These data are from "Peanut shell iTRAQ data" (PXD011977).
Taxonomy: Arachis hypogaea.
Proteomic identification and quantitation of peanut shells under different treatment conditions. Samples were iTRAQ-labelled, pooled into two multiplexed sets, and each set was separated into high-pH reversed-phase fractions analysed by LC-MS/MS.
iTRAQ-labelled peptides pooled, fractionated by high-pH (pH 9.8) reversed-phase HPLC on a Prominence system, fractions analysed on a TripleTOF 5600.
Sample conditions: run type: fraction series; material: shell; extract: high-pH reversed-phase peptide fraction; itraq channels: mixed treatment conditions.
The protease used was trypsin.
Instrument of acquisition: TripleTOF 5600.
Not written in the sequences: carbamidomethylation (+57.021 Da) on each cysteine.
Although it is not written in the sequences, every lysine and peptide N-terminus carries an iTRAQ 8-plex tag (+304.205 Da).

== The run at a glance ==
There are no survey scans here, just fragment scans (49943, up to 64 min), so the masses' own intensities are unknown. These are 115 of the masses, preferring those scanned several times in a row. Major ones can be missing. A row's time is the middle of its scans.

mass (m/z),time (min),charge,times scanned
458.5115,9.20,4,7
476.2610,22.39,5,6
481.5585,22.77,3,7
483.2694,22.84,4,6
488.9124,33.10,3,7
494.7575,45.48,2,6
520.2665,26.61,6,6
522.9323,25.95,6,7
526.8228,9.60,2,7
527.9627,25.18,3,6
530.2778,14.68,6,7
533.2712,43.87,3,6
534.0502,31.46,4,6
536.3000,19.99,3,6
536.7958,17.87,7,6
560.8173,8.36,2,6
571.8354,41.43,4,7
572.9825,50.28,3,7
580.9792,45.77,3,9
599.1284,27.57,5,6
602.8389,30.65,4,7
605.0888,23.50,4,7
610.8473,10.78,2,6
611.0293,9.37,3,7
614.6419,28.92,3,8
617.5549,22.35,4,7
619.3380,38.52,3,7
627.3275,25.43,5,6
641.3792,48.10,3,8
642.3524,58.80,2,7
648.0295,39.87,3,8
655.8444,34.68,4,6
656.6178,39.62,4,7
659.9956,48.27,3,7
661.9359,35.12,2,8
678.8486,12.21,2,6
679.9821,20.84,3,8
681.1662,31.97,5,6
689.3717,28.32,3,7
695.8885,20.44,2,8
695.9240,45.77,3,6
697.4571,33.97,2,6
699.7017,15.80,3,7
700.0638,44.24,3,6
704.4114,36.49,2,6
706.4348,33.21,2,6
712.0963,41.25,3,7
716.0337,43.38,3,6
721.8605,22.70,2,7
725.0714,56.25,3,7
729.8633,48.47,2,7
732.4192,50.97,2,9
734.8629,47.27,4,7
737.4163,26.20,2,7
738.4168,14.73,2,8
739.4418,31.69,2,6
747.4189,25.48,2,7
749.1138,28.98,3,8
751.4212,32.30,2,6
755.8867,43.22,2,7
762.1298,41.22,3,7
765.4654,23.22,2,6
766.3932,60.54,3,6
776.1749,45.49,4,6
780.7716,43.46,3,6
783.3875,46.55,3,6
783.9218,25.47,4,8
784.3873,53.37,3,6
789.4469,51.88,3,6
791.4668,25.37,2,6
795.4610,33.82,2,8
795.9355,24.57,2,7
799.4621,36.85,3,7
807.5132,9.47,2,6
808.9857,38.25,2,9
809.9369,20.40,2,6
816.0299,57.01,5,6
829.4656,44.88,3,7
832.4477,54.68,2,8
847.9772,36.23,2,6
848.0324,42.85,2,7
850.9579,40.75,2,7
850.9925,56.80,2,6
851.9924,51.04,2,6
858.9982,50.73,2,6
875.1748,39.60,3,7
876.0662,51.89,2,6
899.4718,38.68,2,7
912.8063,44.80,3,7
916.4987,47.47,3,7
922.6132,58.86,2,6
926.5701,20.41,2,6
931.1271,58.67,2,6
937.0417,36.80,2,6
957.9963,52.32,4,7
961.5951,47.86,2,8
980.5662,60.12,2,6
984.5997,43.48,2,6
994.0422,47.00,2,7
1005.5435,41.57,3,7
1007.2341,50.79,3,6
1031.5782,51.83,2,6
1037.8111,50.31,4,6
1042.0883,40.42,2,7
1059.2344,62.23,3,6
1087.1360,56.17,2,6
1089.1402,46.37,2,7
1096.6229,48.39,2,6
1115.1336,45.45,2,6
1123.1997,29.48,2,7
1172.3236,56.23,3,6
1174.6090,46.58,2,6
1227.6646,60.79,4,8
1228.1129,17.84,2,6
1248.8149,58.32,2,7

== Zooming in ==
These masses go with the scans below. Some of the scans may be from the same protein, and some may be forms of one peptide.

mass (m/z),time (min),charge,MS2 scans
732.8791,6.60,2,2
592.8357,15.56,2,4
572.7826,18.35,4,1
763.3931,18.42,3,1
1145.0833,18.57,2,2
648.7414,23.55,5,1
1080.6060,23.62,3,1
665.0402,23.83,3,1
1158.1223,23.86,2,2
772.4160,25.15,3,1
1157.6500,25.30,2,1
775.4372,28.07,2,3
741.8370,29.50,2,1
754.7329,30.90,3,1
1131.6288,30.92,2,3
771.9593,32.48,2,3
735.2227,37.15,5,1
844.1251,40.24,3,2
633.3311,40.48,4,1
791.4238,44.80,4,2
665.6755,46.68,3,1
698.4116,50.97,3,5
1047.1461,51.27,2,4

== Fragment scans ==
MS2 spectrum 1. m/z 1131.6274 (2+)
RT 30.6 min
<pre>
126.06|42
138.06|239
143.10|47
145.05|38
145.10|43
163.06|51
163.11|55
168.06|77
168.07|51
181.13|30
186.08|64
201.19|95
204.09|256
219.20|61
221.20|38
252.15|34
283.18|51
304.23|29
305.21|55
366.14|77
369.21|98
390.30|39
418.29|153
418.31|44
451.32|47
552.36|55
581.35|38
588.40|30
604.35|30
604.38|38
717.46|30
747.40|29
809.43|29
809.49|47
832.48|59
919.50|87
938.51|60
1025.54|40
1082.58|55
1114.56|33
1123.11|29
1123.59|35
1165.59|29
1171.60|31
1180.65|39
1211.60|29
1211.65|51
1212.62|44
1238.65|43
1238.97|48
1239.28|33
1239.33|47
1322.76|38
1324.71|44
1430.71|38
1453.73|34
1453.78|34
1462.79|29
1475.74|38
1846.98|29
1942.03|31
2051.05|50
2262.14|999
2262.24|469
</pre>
Sequence: LGELDSYEIEGAETK - 99%
Source protein: ATP synthase subunit gamma (Ahy_A10g047851, A0A445B3M2)
Ions assigned: 305.21 -> whole tag | 390.30 -> a1 | 418.29 -> b1 | 451.32 -> y1 | 552.36 -> y2 | 717.46 -> b4 | 832.48 -> b5 | 919.50 -> b6 | 938.51 -> y6 | 1082.58 -> b7 | 1123.11 -> p-NH3++ | 1180.65 -> y8 | 1211.60 -> b8 | 1324.71 -> b9 | 1430.71 -> y10 | 1453.73 -> b10

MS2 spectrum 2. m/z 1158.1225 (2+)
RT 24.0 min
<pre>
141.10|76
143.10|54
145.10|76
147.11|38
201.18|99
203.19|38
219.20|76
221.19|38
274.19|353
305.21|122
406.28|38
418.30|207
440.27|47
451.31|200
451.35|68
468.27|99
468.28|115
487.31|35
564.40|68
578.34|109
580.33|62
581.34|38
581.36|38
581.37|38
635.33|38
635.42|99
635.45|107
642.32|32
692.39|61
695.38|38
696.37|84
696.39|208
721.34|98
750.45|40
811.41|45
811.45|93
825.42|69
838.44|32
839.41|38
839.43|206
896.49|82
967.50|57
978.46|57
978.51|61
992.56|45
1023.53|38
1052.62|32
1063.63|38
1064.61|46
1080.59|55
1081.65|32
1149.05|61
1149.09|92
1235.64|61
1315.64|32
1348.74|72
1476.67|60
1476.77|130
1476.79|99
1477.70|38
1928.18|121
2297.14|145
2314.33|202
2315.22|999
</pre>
Sequence: YLN(deam)EAALGDANQDAIK - 99%
Source protein: Ribulose bisphosphate carboxylase/oxygenase activase, chloroplastic (Ahy_B07g087748, A0A444YCV9)
Ions assigned: 451.31 -> y1 | 468.28 -> b1 | 564.40 -> y2 | 581.36 -> b2 | 696.39 -> b3 | 750.45 -> y4 | 825.42 -> b4 | 967.50 -> b6 | 992.56 -> y6 | 1063.63 -> y7 | 1080.59 -> b7 | 1235.64 -> y9 | 1348.74 -> y10 | 2315.22 -> p

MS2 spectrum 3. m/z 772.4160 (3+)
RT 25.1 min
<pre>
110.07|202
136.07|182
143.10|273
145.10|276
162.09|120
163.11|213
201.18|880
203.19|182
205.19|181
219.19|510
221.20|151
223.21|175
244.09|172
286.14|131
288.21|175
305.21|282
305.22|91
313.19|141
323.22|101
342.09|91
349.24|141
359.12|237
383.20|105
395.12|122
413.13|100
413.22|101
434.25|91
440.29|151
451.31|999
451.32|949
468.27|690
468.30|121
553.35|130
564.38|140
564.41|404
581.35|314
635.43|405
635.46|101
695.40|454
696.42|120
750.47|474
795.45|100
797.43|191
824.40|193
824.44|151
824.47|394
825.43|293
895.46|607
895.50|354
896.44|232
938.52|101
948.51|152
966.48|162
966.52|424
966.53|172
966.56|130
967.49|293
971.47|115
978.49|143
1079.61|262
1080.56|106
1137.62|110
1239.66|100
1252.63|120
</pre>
Sequence: YLNEAALGDANQDAIK picked at isotope +1 - 45%; or YLNEAALGDAN(deam)QDAIK - 15%; or YLNEAALGDANQ(deam)DAIK - 5%
Source protein: Ribulose bisphosphate carboxylase/oxygenase activase, chloroplastic (Ahy_B07g087748, A0A444YCV9), if the peptide is right
Ions assigned, assuming the first: 136.07 -> Imm-Y | 244.09 -> int. GDA | 305.21 -> whole tag | 313.19 -> int. AALG | 440.29 -> a1 | 451.32 -> y1 | 468.27 -> b1 | 564.41 -> y2 | 581.35 -> b2 | 635.43 -> y3 | 695.40 -> b3 | 750.47 -> y4 | 824.44 -> b4 | 938.52 -> a6 | 948.51 -> b6-H2O | 966.52 -> b6 | 1079.61 -> b7

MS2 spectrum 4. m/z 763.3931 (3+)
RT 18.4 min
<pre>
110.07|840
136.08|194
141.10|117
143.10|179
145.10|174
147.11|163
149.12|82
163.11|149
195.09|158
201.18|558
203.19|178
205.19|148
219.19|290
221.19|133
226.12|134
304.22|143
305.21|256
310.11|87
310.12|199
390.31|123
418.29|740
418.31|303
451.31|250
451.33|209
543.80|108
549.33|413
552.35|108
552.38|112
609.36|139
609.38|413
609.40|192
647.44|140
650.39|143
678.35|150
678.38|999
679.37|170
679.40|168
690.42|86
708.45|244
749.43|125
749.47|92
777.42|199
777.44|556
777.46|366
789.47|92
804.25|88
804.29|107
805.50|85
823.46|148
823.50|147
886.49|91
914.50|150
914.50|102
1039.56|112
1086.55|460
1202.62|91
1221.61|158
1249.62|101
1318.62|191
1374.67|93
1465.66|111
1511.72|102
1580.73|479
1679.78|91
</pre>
Sequence: LMEVHGDYSEDVGTK - 99%
Source protein: Small ribosomal subunit protein eS1 (Ahy_A05g024953, A0A444Z7M9)
Ions assigned: 110.07 -> Imm-H | 136.08 -> Imm-Y | 195.09 -> int. HG | 305.21 -> whole tag | 418.29 -> b1 | 451.31 -> y1 | 549.33 -> b2 | 609.38 -> y3 | 650.39 -> a3 | 678.38 -> b3 | 708.45 -> y4 | 777.44 -> b4 | 914.50 -> b5 | 1039.56 -> y7 | 1086.55 -> b7 | 1202.62 -> y8 | 1221.61 -> a8 | 1249.62 -> b8 | 1318.62 -> b9-H2O | 1374.67 -> y10 | 1465.66 -> b10 | 1511.72 -> y11 | 1580.73 -> b11 | 1679.78 -> b12

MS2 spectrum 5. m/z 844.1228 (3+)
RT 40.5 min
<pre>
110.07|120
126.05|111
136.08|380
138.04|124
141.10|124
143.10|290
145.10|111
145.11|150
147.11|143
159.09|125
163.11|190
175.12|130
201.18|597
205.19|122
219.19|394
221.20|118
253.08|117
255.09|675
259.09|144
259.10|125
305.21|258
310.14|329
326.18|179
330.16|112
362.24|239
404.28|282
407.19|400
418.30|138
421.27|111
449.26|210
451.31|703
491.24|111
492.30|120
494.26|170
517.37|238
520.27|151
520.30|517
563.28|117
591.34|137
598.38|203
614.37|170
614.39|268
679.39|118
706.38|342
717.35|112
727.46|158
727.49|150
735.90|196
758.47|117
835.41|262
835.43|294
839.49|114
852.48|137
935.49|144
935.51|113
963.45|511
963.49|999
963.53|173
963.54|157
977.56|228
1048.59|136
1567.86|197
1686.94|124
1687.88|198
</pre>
Sequence: GSAWEQPPPDLASYLYK - 99%
Source protein: ATP-dependent Clp protease proteolytic subunit (Ahy_B01g053523, A0A445ARW4)
Ions assigned: 136.08 -> Imm-Y | 362.24 -> b1 | 407.19 -> int. PPPD | 421.27 -> a2 | 449.26 -> b2 | 451.31 -> y1 | 492.30 -> a3 | 494.26 -> int. PPDLA | 520.30 -> b3 | 614.39 -> y2 | 706.38 -> b4 | 727.46 -> y3 | 735.90 -> y10++ | 835.43 -> b5 | 935.49 -> a6 | 963.49 -> b6 | 977.56 -> y5 | 1048.59 -> y6 | 1567.86 -> y11

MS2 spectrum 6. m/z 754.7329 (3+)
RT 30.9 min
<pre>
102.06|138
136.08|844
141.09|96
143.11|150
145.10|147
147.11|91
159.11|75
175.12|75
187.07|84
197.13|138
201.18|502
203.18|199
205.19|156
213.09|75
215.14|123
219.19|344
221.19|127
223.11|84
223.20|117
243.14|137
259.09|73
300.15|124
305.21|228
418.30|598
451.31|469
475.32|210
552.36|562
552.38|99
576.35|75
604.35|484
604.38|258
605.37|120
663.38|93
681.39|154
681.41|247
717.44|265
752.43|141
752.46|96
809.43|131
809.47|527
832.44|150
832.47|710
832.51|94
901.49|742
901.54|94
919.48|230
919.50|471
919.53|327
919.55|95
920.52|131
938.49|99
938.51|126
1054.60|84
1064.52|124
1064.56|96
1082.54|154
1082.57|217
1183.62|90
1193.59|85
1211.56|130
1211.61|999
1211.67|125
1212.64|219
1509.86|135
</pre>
Same neutral mass as scan 1, in a different charge state and at about the same time. The peaks in common include that scan's b1, b5, b6, b7, b8, y1, y2 and y6.
Sequence: LGELDSYEIEGAETK - 99%
Source protein: ATP synthase subunit gamma (Ahy_A10g047851, A0A445B3M2)
Ions assigned: 102.06 -> Imm-E | 136.08 -> Imm-Y | 300.15 -> int. GEL | 305.21 -> whole tag | 418.30 -> b1 | 451.31 -> y1 | 475.32 -> b2 | 552.36 -> y2 | 604.35 -> b3 | 681.41 -> y3 | 717.44 -> b4 | 752.43 -> y4 | 809.47 -> y5 | 832.47 -> b5 | 901.49 -> b6-H2O | 919.50 -> b6 | 938.51 -> y6 | 1064.56 -> b7-H2O | 1082.57 -> b7 | 1193.59 -> b8-H2O | 1211.61 -> b8

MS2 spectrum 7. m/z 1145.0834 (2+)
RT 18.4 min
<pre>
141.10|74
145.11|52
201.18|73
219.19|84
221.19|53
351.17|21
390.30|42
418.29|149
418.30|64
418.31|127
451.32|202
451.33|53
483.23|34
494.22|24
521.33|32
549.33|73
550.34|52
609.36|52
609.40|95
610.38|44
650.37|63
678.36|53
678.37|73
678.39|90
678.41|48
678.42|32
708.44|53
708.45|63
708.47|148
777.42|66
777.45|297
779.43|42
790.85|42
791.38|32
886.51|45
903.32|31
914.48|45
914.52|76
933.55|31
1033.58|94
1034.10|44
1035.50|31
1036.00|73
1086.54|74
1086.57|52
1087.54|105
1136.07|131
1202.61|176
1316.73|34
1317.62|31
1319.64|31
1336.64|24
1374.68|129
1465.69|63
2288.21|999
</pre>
Sequence: LMEVHGDYSEDVGTK picked at isotope +1 - 99%
Source protein: Small ribosomal subunit protein eS1 (Ahy_A05g024953, A0A444Z7M9)
Ions assigned: 390.30 -> a1 | 418.30 -> b1 | 451.32 -> y1 | 521.33 -> a2 | 549.33 -> b2 | 650.37 -> a3 | 678.37 -> b3 | 708.45 -> y4 | 777.45 -> b4 | 790.85 -> b11++ | 886.51 -> a5 | 914.52 -> b5 | 1086.57 -> b7 | 1136.07 -> p-NH3++ | 1202.61 -> y8 | 1317.62 -> y9 | 1336.64 -> b9 | 1374.68 -> y10 | 1465.69 -> b10

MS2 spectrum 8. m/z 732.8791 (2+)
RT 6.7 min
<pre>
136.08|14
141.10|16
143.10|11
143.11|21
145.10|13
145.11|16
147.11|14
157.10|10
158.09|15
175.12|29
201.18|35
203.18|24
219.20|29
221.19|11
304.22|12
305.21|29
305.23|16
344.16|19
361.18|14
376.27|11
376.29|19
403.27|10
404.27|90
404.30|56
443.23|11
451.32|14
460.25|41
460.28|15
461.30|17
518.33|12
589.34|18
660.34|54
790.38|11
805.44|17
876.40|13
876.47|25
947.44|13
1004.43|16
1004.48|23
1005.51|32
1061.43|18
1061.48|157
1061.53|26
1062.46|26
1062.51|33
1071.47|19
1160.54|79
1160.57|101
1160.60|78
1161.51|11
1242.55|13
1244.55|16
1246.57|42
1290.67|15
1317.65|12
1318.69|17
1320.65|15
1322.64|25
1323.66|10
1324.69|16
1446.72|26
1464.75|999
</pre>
Sequence: VGGASEAEVGER - 99%
Source protein: Chaperonin CPN60-like 2 (Ahy_B09g095227, A0A444XD96)
Ions assigned: 158.09 -> y1-NH3 | 305.21 -> whole tag | 344.16 -> y3-NH3 | 361.18 -> y3 | 404.27 -> b1 | 443.23 -> y4-NH3 | 460.25 -> y4 | 461.30 -> b2 | 518.33 -> b3 | 660.34 -> y6 | 805.44 -> b6 | 876.40 -> y8 | 876.47 -> b7 | 947.44 -> y9 | 1004.48 -> y10 | 1005.51 -> b8 | 1061.48 -> y11 | 1290.67 -> b11 | 1464.75 -> p

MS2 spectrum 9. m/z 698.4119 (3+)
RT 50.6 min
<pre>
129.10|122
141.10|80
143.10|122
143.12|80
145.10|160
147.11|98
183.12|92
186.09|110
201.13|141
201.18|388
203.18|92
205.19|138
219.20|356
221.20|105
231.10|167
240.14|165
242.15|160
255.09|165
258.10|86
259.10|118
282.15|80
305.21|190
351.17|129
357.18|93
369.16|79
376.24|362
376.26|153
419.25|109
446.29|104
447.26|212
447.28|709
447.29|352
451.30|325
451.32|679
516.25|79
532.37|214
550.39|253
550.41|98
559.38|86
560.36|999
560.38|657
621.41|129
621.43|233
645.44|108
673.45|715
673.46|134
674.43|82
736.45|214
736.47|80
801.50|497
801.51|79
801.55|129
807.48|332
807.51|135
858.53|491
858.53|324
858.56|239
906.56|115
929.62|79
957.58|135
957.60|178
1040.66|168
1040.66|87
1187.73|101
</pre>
Sequence: AAILQGVTEVADAVK - 99%
Source protein: Chaperonin CPN60-like 2 (Ahy_B09g095227, A0A444XD96)
Ions assigned: 186.09 -> int. QG | 305.21 -> whole tag | 376.24 -> b1 | 447.28 -> b2 | 451.32 -> y1 | 532.37 -> a3 | 550.39 -> y2 | 560.36 -> b3 | 621.43 -> y3 | 673.45 -> b4 | 736.45 -> y4 | 801.51 -> b5 | 807.48 -> y5 | 858.53 -> b6 | 906.56 -> y6 | 957.60 -> b7 | 1040.66 -> b8-H2O

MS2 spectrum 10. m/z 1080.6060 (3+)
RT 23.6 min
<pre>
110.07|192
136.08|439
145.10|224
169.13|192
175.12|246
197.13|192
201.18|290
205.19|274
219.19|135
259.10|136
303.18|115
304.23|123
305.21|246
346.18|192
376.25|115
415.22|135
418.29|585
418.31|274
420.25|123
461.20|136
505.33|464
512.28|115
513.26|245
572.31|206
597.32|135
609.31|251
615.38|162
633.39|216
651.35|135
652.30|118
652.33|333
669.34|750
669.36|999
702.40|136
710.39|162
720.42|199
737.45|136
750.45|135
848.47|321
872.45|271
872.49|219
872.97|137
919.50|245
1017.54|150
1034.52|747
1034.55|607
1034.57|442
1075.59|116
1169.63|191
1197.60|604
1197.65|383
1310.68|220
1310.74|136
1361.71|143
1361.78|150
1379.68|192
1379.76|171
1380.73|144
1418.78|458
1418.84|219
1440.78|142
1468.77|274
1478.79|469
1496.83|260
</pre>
Sequence: LSQSQADYISVPVEGPYKPPHYR - 99%
Source protein: Adenosylhomocysteinase (Ahy_B03g061767, A0A444ZRU7)
Ions assigned: 110.07 -> Imm-H | 136.08 -> Imm-Y | 175.12 -> y1 | 505.33 -> b2 | 615.38 -> b3-H2O | 633.39 -> b3 | 652.33 -> y5-NH3 | 669.34 -> y5 | 702.40 -> b4-H2O | 720.42 -> b4 | 848.47 -> b5 | 872.49 -> y12++ | 919.50 -> b6 | 1034.55 -> b7 | 1197.60 -> b8 | 1310.68 -> b9 | 1361.78 -> y8 | 1418.78 -> y9 | 1478.79 -> b11-H2O

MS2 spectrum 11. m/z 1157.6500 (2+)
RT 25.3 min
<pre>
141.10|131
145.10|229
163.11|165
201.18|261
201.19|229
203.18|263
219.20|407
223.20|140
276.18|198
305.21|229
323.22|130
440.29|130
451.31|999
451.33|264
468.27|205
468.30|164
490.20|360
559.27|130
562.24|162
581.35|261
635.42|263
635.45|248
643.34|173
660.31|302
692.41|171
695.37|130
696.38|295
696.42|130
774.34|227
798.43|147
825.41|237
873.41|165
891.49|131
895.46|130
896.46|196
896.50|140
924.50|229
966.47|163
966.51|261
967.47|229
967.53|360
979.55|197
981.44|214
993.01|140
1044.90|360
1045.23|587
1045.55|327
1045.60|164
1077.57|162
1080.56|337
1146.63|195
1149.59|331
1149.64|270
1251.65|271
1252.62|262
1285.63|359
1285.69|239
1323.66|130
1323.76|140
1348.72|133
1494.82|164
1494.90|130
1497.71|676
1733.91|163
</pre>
Against scan 2, the neutral mass is about 0.94 Da lighter. Recurring here: that scan's b2, y1 and y10.
Sequence: YLNEAALGDANQDAIK - 90%
Source protein: Ribulose bisphosphate carboxylase/oxygenase activase, chloroplastic (Ahy_B07g087748, A0A444YCV9)
Ions assigned: 305.21 -> whole tag | 440.29 -> a1 | 451.31 -> y1 | 468.27 -> b1 | 581.35 -> b2 | 635.45 -> y3 | 895.46 -> b5 | 966.51 -> b6 | 1045.60 -> y7-H2O | 1251.65 -> b9 | 1348.72 -> y10 | 1733.91 -> y14

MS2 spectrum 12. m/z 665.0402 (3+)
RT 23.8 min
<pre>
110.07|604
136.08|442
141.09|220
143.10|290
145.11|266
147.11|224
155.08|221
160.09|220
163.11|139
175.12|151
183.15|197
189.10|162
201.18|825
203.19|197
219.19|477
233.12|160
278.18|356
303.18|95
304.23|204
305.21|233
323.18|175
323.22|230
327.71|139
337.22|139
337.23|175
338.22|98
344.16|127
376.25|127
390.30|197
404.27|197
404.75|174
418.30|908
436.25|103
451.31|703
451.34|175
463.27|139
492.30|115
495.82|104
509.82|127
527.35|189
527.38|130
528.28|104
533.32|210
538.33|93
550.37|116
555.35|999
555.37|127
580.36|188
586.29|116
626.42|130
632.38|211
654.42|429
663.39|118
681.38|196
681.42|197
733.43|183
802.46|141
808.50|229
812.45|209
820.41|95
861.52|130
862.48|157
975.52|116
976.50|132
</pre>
Sequence: LHVPGPLYMTEK - 99%
Source protein: Agmatine deiminase (Ahy_A01g000271, A0A445EJP7)
Ions assigned: 110.07 -> Imm-H | 136.08 -> Imm-Y | 278.18 -> b2++ | 327.71 -> b3++ | 376.25 -> b4++ | 390.30 -> a1 | 404.75 -> b5++ | 418.30 -> b1 | 451.31 -> y1 | 509.82 -> b7++ | 528.28 -> int. PGPLY | 555.35 -> b2 | 580.36 -> y2 | 626.42 -> a3 | 654.42 -> b3 | 663.39 -> y3-H2O | 681.42 -> y3 | 808.50 -> b5 | 812.45 -> y4 | 975.52 -> y5

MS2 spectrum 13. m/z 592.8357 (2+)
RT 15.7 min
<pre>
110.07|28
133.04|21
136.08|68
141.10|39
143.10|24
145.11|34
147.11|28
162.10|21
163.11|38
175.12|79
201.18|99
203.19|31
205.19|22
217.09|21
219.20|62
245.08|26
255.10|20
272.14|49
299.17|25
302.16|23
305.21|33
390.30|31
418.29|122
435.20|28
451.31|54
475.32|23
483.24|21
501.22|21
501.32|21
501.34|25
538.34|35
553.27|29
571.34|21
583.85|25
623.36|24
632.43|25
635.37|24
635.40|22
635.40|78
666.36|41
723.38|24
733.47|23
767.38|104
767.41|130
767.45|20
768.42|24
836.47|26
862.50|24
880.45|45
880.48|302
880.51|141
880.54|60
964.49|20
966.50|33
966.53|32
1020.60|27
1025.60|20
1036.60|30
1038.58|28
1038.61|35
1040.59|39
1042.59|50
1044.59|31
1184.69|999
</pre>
Sequence: LTLTYNR - 95%
Source protein: ATP synthase subunit gamma (Ahy_A10g047851, A0A445B3M2)
Ions assigned: 136.08 -> Imm-Y | 175.12 -> y1 | 272.14 -> y2-NH3 | 390.30 -> a1 | 418.29 -> b1 | 435.20 -> y3-NH3 | 501.34 -> b2-H2O | 553.27 -> y4 | 583.85 -> p-H2O++ | 632.43 -> b3 | 666.36 -> y5 | 733.47 -> b4 | 767.41 -> y6 | 1184.69 -> p

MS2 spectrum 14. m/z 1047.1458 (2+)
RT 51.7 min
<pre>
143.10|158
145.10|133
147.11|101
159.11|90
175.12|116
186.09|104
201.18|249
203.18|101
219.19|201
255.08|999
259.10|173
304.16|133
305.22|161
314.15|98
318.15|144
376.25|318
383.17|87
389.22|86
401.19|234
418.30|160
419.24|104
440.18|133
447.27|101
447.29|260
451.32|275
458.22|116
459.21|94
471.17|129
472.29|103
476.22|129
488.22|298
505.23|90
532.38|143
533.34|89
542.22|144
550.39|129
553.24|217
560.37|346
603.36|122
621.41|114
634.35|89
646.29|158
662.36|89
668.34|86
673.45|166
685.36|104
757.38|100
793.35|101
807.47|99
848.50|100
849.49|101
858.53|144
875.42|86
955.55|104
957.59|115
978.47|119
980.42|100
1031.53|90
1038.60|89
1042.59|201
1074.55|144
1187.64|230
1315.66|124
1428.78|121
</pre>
The same neutral mass as scan 9, in a different charge state. The peaks in common include scan 9's b2, b3, b4, b6, b7, y1, y2 and y5.
Sequence: AAILQGVTEVADAVK - 99%
Source protein: Chaperonin CPN60-like 2 (Ahy_B09g095227, A0A444XD96)
Ions assigned: 376.25 -> b1 | 447.29 -> b2 | 451.32 -> y1 | 532.38 -> a3 | 550.39 -> y2 | 560.37 -> b3 | 621.41 -> y3 | 673.45 -> b4 | 807.47 -> y5 | 858.53 -> b6 | 957.59 -> b7 | 1038.60 -> p-NH3++

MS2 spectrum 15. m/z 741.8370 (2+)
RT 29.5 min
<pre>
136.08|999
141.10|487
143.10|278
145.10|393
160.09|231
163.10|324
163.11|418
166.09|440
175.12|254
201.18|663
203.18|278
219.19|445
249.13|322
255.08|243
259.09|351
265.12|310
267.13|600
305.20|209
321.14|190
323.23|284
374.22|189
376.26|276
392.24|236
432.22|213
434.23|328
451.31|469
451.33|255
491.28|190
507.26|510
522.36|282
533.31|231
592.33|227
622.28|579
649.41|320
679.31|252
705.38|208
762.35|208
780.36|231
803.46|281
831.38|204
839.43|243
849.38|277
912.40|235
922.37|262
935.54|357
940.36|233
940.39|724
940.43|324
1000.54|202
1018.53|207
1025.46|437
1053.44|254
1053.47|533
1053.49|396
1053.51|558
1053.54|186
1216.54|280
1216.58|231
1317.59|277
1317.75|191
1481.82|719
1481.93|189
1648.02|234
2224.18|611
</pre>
Sequence: SDDGTCLYTF - 99%
Source protein: Ribulose bisphosphate carboxylase/oxygenase activase, chloroplastic (Ahy_B07g087748, A0A444YCV9)
Ions assigned: 136.08 -> Imm-Y | 166.09 -> y1 | 267.13 -> y2 | 392.24 -> b1 | 622.28 -> b3 | 679.31 -> b4 | 762.35 -> b5-H2O | 780.36 -> b5 | 922.37 -> b6-H2O | 940.39 -> b6 | 1053.49 -> b7 | 1216.54 -> b8 | 1317.59 -> b9

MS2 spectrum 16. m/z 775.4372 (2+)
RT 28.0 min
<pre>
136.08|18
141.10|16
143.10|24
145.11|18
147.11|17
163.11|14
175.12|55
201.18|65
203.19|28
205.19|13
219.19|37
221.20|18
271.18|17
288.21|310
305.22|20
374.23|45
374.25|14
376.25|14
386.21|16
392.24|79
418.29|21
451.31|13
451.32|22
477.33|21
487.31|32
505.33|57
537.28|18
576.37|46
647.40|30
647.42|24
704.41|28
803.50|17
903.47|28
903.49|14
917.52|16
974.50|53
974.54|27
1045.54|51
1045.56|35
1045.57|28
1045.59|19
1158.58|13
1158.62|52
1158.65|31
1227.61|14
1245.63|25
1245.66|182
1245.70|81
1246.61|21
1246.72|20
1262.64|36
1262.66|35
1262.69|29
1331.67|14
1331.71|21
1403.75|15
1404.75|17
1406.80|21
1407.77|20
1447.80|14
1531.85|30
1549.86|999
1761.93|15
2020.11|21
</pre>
Sequence: SIAAGVNVMDLR - 99%
Source protein: Chaperonin CPN60-like 2 (Ahy_B09g095227, A0A444XD96)
Ions assigned: 175.12 -> y1 | 271.18 -> y2-NH3 | 288.21 -> y2 | 392.24 -> b1 | 477.33 -> a2 | 487.31 -> b2-H2O | 505.33 -> b2 | 576.37 -> b3 | 647.40 -> b4 | 704.41 -> b5 | 803.50 -> b6 | 903.47 -> y8 | 917.52 -> b7 | 974.50 -> y9 | 1045.54 -> y10 | 1158.62 -> y11 | 1245.66 -> b10-NH3 | 1262.66 -> b10 | 1549.86 -> p

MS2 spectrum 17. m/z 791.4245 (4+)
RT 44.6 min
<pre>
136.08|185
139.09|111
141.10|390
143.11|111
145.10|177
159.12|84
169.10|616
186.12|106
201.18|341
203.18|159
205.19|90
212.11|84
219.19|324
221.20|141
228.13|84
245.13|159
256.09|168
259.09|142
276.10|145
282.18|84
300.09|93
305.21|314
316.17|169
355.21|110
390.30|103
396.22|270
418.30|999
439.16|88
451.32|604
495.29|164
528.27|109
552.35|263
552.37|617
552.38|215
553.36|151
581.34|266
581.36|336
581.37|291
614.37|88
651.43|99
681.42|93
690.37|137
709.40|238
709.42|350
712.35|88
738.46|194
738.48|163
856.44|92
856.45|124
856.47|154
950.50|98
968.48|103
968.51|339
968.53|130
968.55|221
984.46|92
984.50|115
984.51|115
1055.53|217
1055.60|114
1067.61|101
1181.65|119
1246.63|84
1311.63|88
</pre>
Sequence: LYQM(ox)QANGTLLFPAINVN(deam)DSVTK - 55%; or LYQM(ox)QAN(deam)GTLLFPAINVNDSVTK - 25%; or LYQM(ox)QANGTLLFPAIN(deam)VNDSVTK - 10%
Too few site-determining ions to place the modification firmly.
Source protein: Adenosylhomocysteinase (Ahy_B03g061767, A0A444ZRU7)
Ions assigned, assuming the first: 136.08 -> Imm-Y | 305.21 -> whole tag | 390.30 -> a1 | 396.22 -> int. PAIN | 418.30 -> b1 | 439.16 -> int. YQM(ox) | 451.32 -> y1 | 495.29 -> int. PAINV | 552.37 -> y2 | 553.36 -> a2 | 581.36 -> b2 | 651.43 -> y3 | 681.42 -> a3 | 709.42 -> b3 | 738.46 -> y4 | 856.45 -> b4 | 950.50 -> y6-H2O | 968.51 -> y6 | 984.51 -> b5 | 1067.61 -> y7 | 1181.65 -> y8

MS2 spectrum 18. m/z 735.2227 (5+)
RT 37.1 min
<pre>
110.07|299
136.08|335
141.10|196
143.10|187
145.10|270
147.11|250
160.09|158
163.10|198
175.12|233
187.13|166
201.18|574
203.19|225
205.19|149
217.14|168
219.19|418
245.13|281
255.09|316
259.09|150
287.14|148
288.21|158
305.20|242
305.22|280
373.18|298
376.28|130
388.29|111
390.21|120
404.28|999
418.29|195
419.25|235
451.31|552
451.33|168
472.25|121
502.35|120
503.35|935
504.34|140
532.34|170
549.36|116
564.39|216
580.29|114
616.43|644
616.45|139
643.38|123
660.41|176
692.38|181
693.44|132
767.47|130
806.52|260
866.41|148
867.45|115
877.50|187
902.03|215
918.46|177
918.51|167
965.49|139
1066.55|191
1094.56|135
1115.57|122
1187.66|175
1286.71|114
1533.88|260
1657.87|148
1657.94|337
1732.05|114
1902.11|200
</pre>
Sequence: VVLPEGSKDPTAVIPFQVDQHLEIK - 90%
Source protein: Dolichyl-diphosphooligosaccharide--protein glycosyltransferase subunit 1 (Ahy_A09g041478, A0A445BCW2)
Ions assigned: 110.07 -> Imm-H | 376.28 -> a1 | 404.28 -> b1 | 503.35 -> b2 | 564.39 -> y2 | 616.43 -> b3 | 643.38 -> y8++ | 692.38 -> int. GSKD | 693.44 -> y3 | 767.47 -> b9++ | 806.52 -> y4 | 877.50 -> y12-NH3++ | 902.03 -> b12++ | 1533.88 -> b9 | 1657.94 -> y11 | 1902.11 -> b13

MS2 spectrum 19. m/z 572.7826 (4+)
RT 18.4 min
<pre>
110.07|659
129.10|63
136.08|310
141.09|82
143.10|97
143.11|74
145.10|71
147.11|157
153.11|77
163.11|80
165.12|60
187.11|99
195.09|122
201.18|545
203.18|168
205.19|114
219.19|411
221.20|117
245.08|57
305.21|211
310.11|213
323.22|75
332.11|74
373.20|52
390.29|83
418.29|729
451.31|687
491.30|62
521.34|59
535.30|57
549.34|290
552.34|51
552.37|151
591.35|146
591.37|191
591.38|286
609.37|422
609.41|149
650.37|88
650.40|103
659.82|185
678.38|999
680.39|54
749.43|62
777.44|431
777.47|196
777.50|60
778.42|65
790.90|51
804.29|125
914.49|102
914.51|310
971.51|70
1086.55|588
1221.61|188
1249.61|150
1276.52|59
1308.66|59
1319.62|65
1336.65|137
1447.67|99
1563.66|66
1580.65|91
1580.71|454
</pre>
The same neutral mass as scan 4, at another charge and at about the same time. Shared peaks include scan 4's b2, b3, b4, b5, b7, b8, b11 and y1.
Sequence: LMEVHGDYSEDVGTK - 99%
Source protein: Small ribosomal subunit protein eS1 (Ahy_A05g024953, A0A444Z7M9)
Ions assigned: 110.07 -> Imm-H | 136.08 -> Imm-Y | 195.09 -> int. HG | 245.08 -> int. ED | 305.21 -> whole tag | 310.11 -> int. HGD | 332.11 -> int. SED | 418.29 -> b1 | 451.31 -> y1 | 521.34 -> a2 | 549.34 -> b2 | 552.37 -> y2 | 591.38 -> y3-H2O | 659.82 -> b9-H2O++ | 678.38 -> b3 | 777.44 -> b4 | 914.51 -> b5 | 1086.55 -> b7 | 1249.61 -> b8 | 1308.66 -> a9 | 1336.65 -> b9 | 1447.67 -> b10-H2O | 1580.71 -> b11

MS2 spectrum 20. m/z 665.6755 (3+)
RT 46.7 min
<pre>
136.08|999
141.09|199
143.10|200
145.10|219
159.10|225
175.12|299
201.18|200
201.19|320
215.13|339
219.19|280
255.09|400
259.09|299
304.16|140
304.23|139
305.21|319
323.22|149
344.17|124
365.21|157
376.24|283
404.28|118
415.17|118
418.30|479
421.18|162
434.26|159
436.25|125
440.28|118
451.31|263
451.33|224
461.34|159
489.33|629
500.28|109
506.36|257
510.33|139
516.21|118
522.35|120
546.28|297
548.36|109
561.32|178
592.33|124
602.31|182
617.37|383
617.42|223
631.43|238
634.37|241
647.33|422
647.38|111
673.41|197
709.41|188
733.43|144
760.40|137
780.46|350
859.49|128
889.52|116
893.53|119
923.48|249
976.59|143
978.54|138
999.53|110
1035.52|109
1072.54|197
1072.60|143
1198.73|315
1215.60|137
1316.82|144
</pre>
Sequence: LAQYYEYLTLEER - 99%
Source protein: AP complex subunit sigma (Ahy_A05g023324, A0A444YZU3)
Ions assigned: 136.08 -> Imm-Y | 175.12 -> y1 | 304.16 -> y2 | 418.30 -> b1 | 461.34 -> a2 | 489.33 -> b2 | 546.28 -> y4 | 647.33 -> y5 | 760.40 -> y6 | 780.46 -> b4 | 923.48 -> y7 | 1035.52 -> y8-NH3 | 1215.60 -> y9

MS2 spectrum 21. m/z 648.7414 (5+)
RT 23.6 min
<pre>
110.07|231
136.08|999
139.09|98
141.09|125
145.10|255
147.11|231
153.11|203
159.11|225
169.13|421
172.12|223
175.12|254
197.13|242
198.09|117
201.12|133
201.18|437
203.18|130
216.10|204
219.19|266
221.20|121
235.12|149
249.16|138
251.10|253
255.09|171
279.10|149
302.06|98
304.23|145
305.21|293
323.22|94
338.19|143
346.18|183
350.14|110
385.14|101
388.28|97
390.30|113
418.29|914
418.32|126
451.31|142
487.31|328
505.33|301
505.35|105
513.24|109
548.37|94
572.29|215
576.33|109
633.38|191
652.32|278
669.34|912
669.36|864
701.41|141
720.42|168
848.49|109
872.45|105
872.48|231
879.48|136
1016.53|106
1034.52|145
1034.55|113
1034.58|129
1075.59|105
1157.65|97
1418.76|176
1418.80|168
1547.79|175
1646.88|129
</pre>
The same neutral mass as scan 10, in a different charge state and at about the same time. The peaks in common include that scan's b2, b3, b4, b7, y1, y5, y9 and y12++.
Sequence: LSQSQADYISVPVEGPYKPPHYR - 99%
Source protein: Adenosylhomocysteinase (Ahy_B03g061767, A0A444ZRU7)
Ions assigned: 110.07 -> Imm-H | 136.08 -> Imm-Y | 169.13 -> int. VP-CO | 175.12 -> y1 | 197.13 -> int. VP | 198.09 -> int. SQ-H2O | 216.10 -> int. SQ | 235.12 -> int. PH | 251.10 -> int. DY-CO | 279.10 -> int. DY | 338.19 -> y2 | 350.14 -> int. ADY | 390.30 -> a1 | 418.29 -> b1 | 487.31 -> b2-H2O | 505.33 -> b2 | 572.29 -> y4 | 633.38 -> b3 | 652.32 -> y5-NH3 | 669.34 -> y5 | 720.42 -> b4 | 848.49 -> b5 | 872.48 -> y12++ | 1016.53 -> b7-H2O | 1034.55 -> b7 | 1418.80 -> y9 | 1646.88 -> y11

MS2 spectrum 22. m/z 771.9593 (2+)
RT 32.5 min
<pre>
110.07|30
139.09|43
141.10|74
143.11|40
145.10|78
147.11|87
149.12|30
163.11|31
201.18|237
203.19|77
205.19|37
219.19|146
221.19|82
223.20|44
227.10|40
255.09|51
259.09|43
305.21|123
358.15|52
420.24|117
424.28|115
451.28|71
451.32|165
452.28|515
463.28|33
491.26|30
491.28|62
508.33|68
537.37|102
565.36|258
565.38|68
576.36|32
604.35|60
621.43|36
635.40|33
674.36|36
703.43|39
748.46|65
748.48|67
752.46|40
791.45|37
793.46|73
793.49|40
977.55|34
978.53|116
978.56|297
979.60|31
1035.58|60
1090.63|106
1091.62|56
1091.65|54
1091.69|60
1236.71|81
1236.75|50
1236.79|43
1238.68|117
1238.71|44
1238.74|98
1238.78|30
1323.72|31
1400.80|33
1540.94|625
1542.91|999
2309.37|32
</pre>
Sequence: FIPEMIGK - 99%
Source protein: Small ribosomal subunit protein eS1 (Ahy_A05g024953, A0A444Z7M9)
Ions assigned: 305.21 -> whole tag | 424.28 -> a1 | 451.32 -> y1 | 452.28 -> b1 | 508.33 -> y2 | 537.37 -> a2 | 565.36 -> b2 | 621.43 -> y3 | 752.46 -> y4 | 791.45 -> b4 | 978.56 -> y6 | 1035.58 -> b6 | 1091.65 -> y7 | 1542.91 -> p

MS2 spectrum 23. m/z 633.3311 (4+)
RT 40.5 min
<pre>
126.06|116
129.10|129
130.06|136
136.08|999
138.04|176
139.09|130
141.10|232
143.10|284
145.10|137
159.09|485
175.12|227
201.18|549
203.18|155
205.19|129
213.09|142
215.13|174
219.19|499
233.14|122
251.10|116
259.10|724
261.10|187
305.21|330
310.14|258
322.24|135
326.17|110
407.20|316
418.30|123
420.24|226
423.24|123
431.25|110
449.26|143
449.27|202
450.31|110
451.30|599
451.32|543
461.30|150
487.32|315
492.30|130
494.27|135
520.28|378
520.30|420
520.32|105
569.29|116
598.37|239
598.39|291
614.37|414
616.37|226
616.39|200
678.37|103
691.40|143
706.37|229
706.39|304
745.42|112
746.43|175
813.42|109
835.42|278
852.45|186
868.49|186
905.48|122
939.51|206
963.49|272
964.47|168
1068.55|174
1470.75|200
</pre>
The same neutral mass as scan 5, at another charge and at about the same time. The peaks in common include that scan's b2, b3, b4, b5, b6, y1 and y2.
Sequence: GSAWEQPPPDLASYLYK - 90%
Source protein: ATP-dependent Clp protease proteolytic subunit (Ahy_B01g053523, A0A445ARW4)
Ions assigned: 136.08 -> Imm-Y | 305.21 -> whole tag | 310.14 -> int. PPD | 326.17 -> int. PDL | 407.20 -> int. PPPD | 431.25 -> b2-H2O | 449.27 -> b2 | 451.32 -> y1 | 492.30 -> a3 | 520.30 -> b3 | 614.37 -> y2 | 678.37 -> y9-H2O++ | 706.39 -> b4 | 835.42 -> b5 | 963.49 -> b6

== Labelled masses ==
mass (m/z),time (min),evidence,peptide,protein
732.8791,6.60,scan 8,VGGASEAEVGER,Chaperonin CPN60-like 2 (A0A444XD96)
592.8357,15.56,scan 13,LTLTYNR,ATP synthase subunit gamma (A0A445B3M2)
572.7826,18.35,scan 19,LMEVHGDYSEDVGTK,Small ribosomal subunit protein eS1 (A0A444Z7M9)
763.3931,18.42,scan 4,LMEVHGDYSEDVGTK,Small ribosomal subunit protein eS1 (A0A444Z7M9)
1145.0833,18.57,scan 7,LMEVHGDYSEDVGTK picked at isotope +1,Small ribosomal subunit protein eS1 (A0A444Z7M9)
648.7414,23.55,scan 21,LSQSQADYISVPVEGPYKPPHYR,Adenosylhomocysteinase (A0A444ZRU7)
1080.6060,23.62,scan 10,LSQSQADYISVPVEGPYKPPHYR,Adenosylhomocysteinase (A0A444ZRU7)
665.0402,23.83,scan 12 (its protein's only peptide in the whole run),LHVPGPLYMTEK,Agmatine deiminase (A0A445EJP7) (rests on one peptide)
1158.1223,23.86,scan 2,YLN(deam)EAALGDANQDAIK,"Ribulose bisphosphate carboxylase/oxygenase activase, chloroplastic (A0A444YCV9)"
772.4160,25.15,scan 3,YLNEAALGDANQDAIK picked at isotope +1 (only a guess),"Ribulose bisphosphate carboxylase/oxygenase activase, chloroplastic (A0A444YCV9), if the peptide is right"
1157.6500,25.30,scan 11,YLNEAALGDANQDAIK,"Ribulose bisphosphate carboxylase/oxygenase activase, chloroplastic (A0A444YCV9)"
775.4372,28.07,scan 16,SIAAGVNVMDLR,Chaperonin CPN60-like 2 (A0A444XD96)
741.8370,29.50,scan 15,SDDGTCLYTF,"Ribulose bisphosphate carboxylase/oxygenase activase, chloroplastic (A0A444YCV9)"
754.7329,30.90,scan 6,LGELDSYEIEGAETK,ATP synthase subunit gamma (A0A445B3M2)
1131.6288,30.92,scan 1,LGELDSYEIEGAETK,ATP synthase subunit gamma (A0A445B3M2)
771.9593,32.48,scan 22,FIPEMIGK,Small ribosomal subunit protein eS1 (A0A444Z7M9)
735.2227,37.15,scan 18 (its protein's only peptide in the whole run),VVLPEGSKDPTAVIPFQVDQHLEIK,Dolichyl-diphosphooligosaccharide--protein glycosyltransferase subunit 1 (A0A445BCW2) (rests on one peptide)
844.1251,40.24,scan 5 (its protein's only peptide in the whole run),GSAWEQPPPDLASYLYK,ATP-dependent Clp protease proteolytic subunit (A0A445ARW4) (rests on one peptide)
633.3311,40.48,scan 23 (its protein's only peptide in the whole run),GSAWEQPPPDLASYLYK,ATP-dependent Clp protease proteolytic subunit (A0A445ARW4) (rests on one peptide)
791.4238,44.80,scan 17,LYQM(ox)QANGTLLFPAINVN(deam)DSVTK (site uncertain),Adenosylhomocysteinase (A0A444ZRU7)
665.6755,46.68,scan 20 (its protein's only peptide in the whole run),LAQYYEYLTLEER,AP complex subunit sigma (A0A444YZU3) (rests on one peptide)
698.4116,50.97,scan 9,AAILQGVTEVADAVK,Chaperonin CPN60-like 2 (A0A444XD96)
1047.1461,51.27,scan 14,AAILQGVTEVADAVK,Chaperonin CPN60-like 2 (A0A444XD96)

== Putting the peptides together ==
- Scans 1, 6 and 13: 2 peptides of ATP synthase subunit gamma (Ahy_A10g047851, A0A445B3M2). These scans cover residues 230-244 and 293-299 of its 321 residues.
- Scans 2, 11 and 15: 2 peptides of Ribulose bisphosphate carboxylase/oxygenase activase, chloroplastic (Ahy_B07g087748, A0A444YCV9). These scans cover residues 457-472 and 506-515 of its 515 residues. Scan 3 may belong here too.
- Scans 4, 7, 19 and 22: 2 peptides of Small ribosomal subunit protein eS1 (Ahy_A05g024953, A0A444Z7M9). These scans cover residues 188-195 and 228-242 of its 261 residues.
- Scans 8, 9, 14 and 16: 3 peptides of Chaperonin CPN60-like 2 (Ahy_B09g095227, A0A444XD96). These scans cover residues 44-58, 136-147 and 411-422 of its 574 residues.
- Scans 10, 17 and 21: 2 peptides of Adenosylhomocysteinase (Ahy_B03g061767, A0A444ZRU7). These scans cover residues 213-235 and 462-484 of its 485 residues.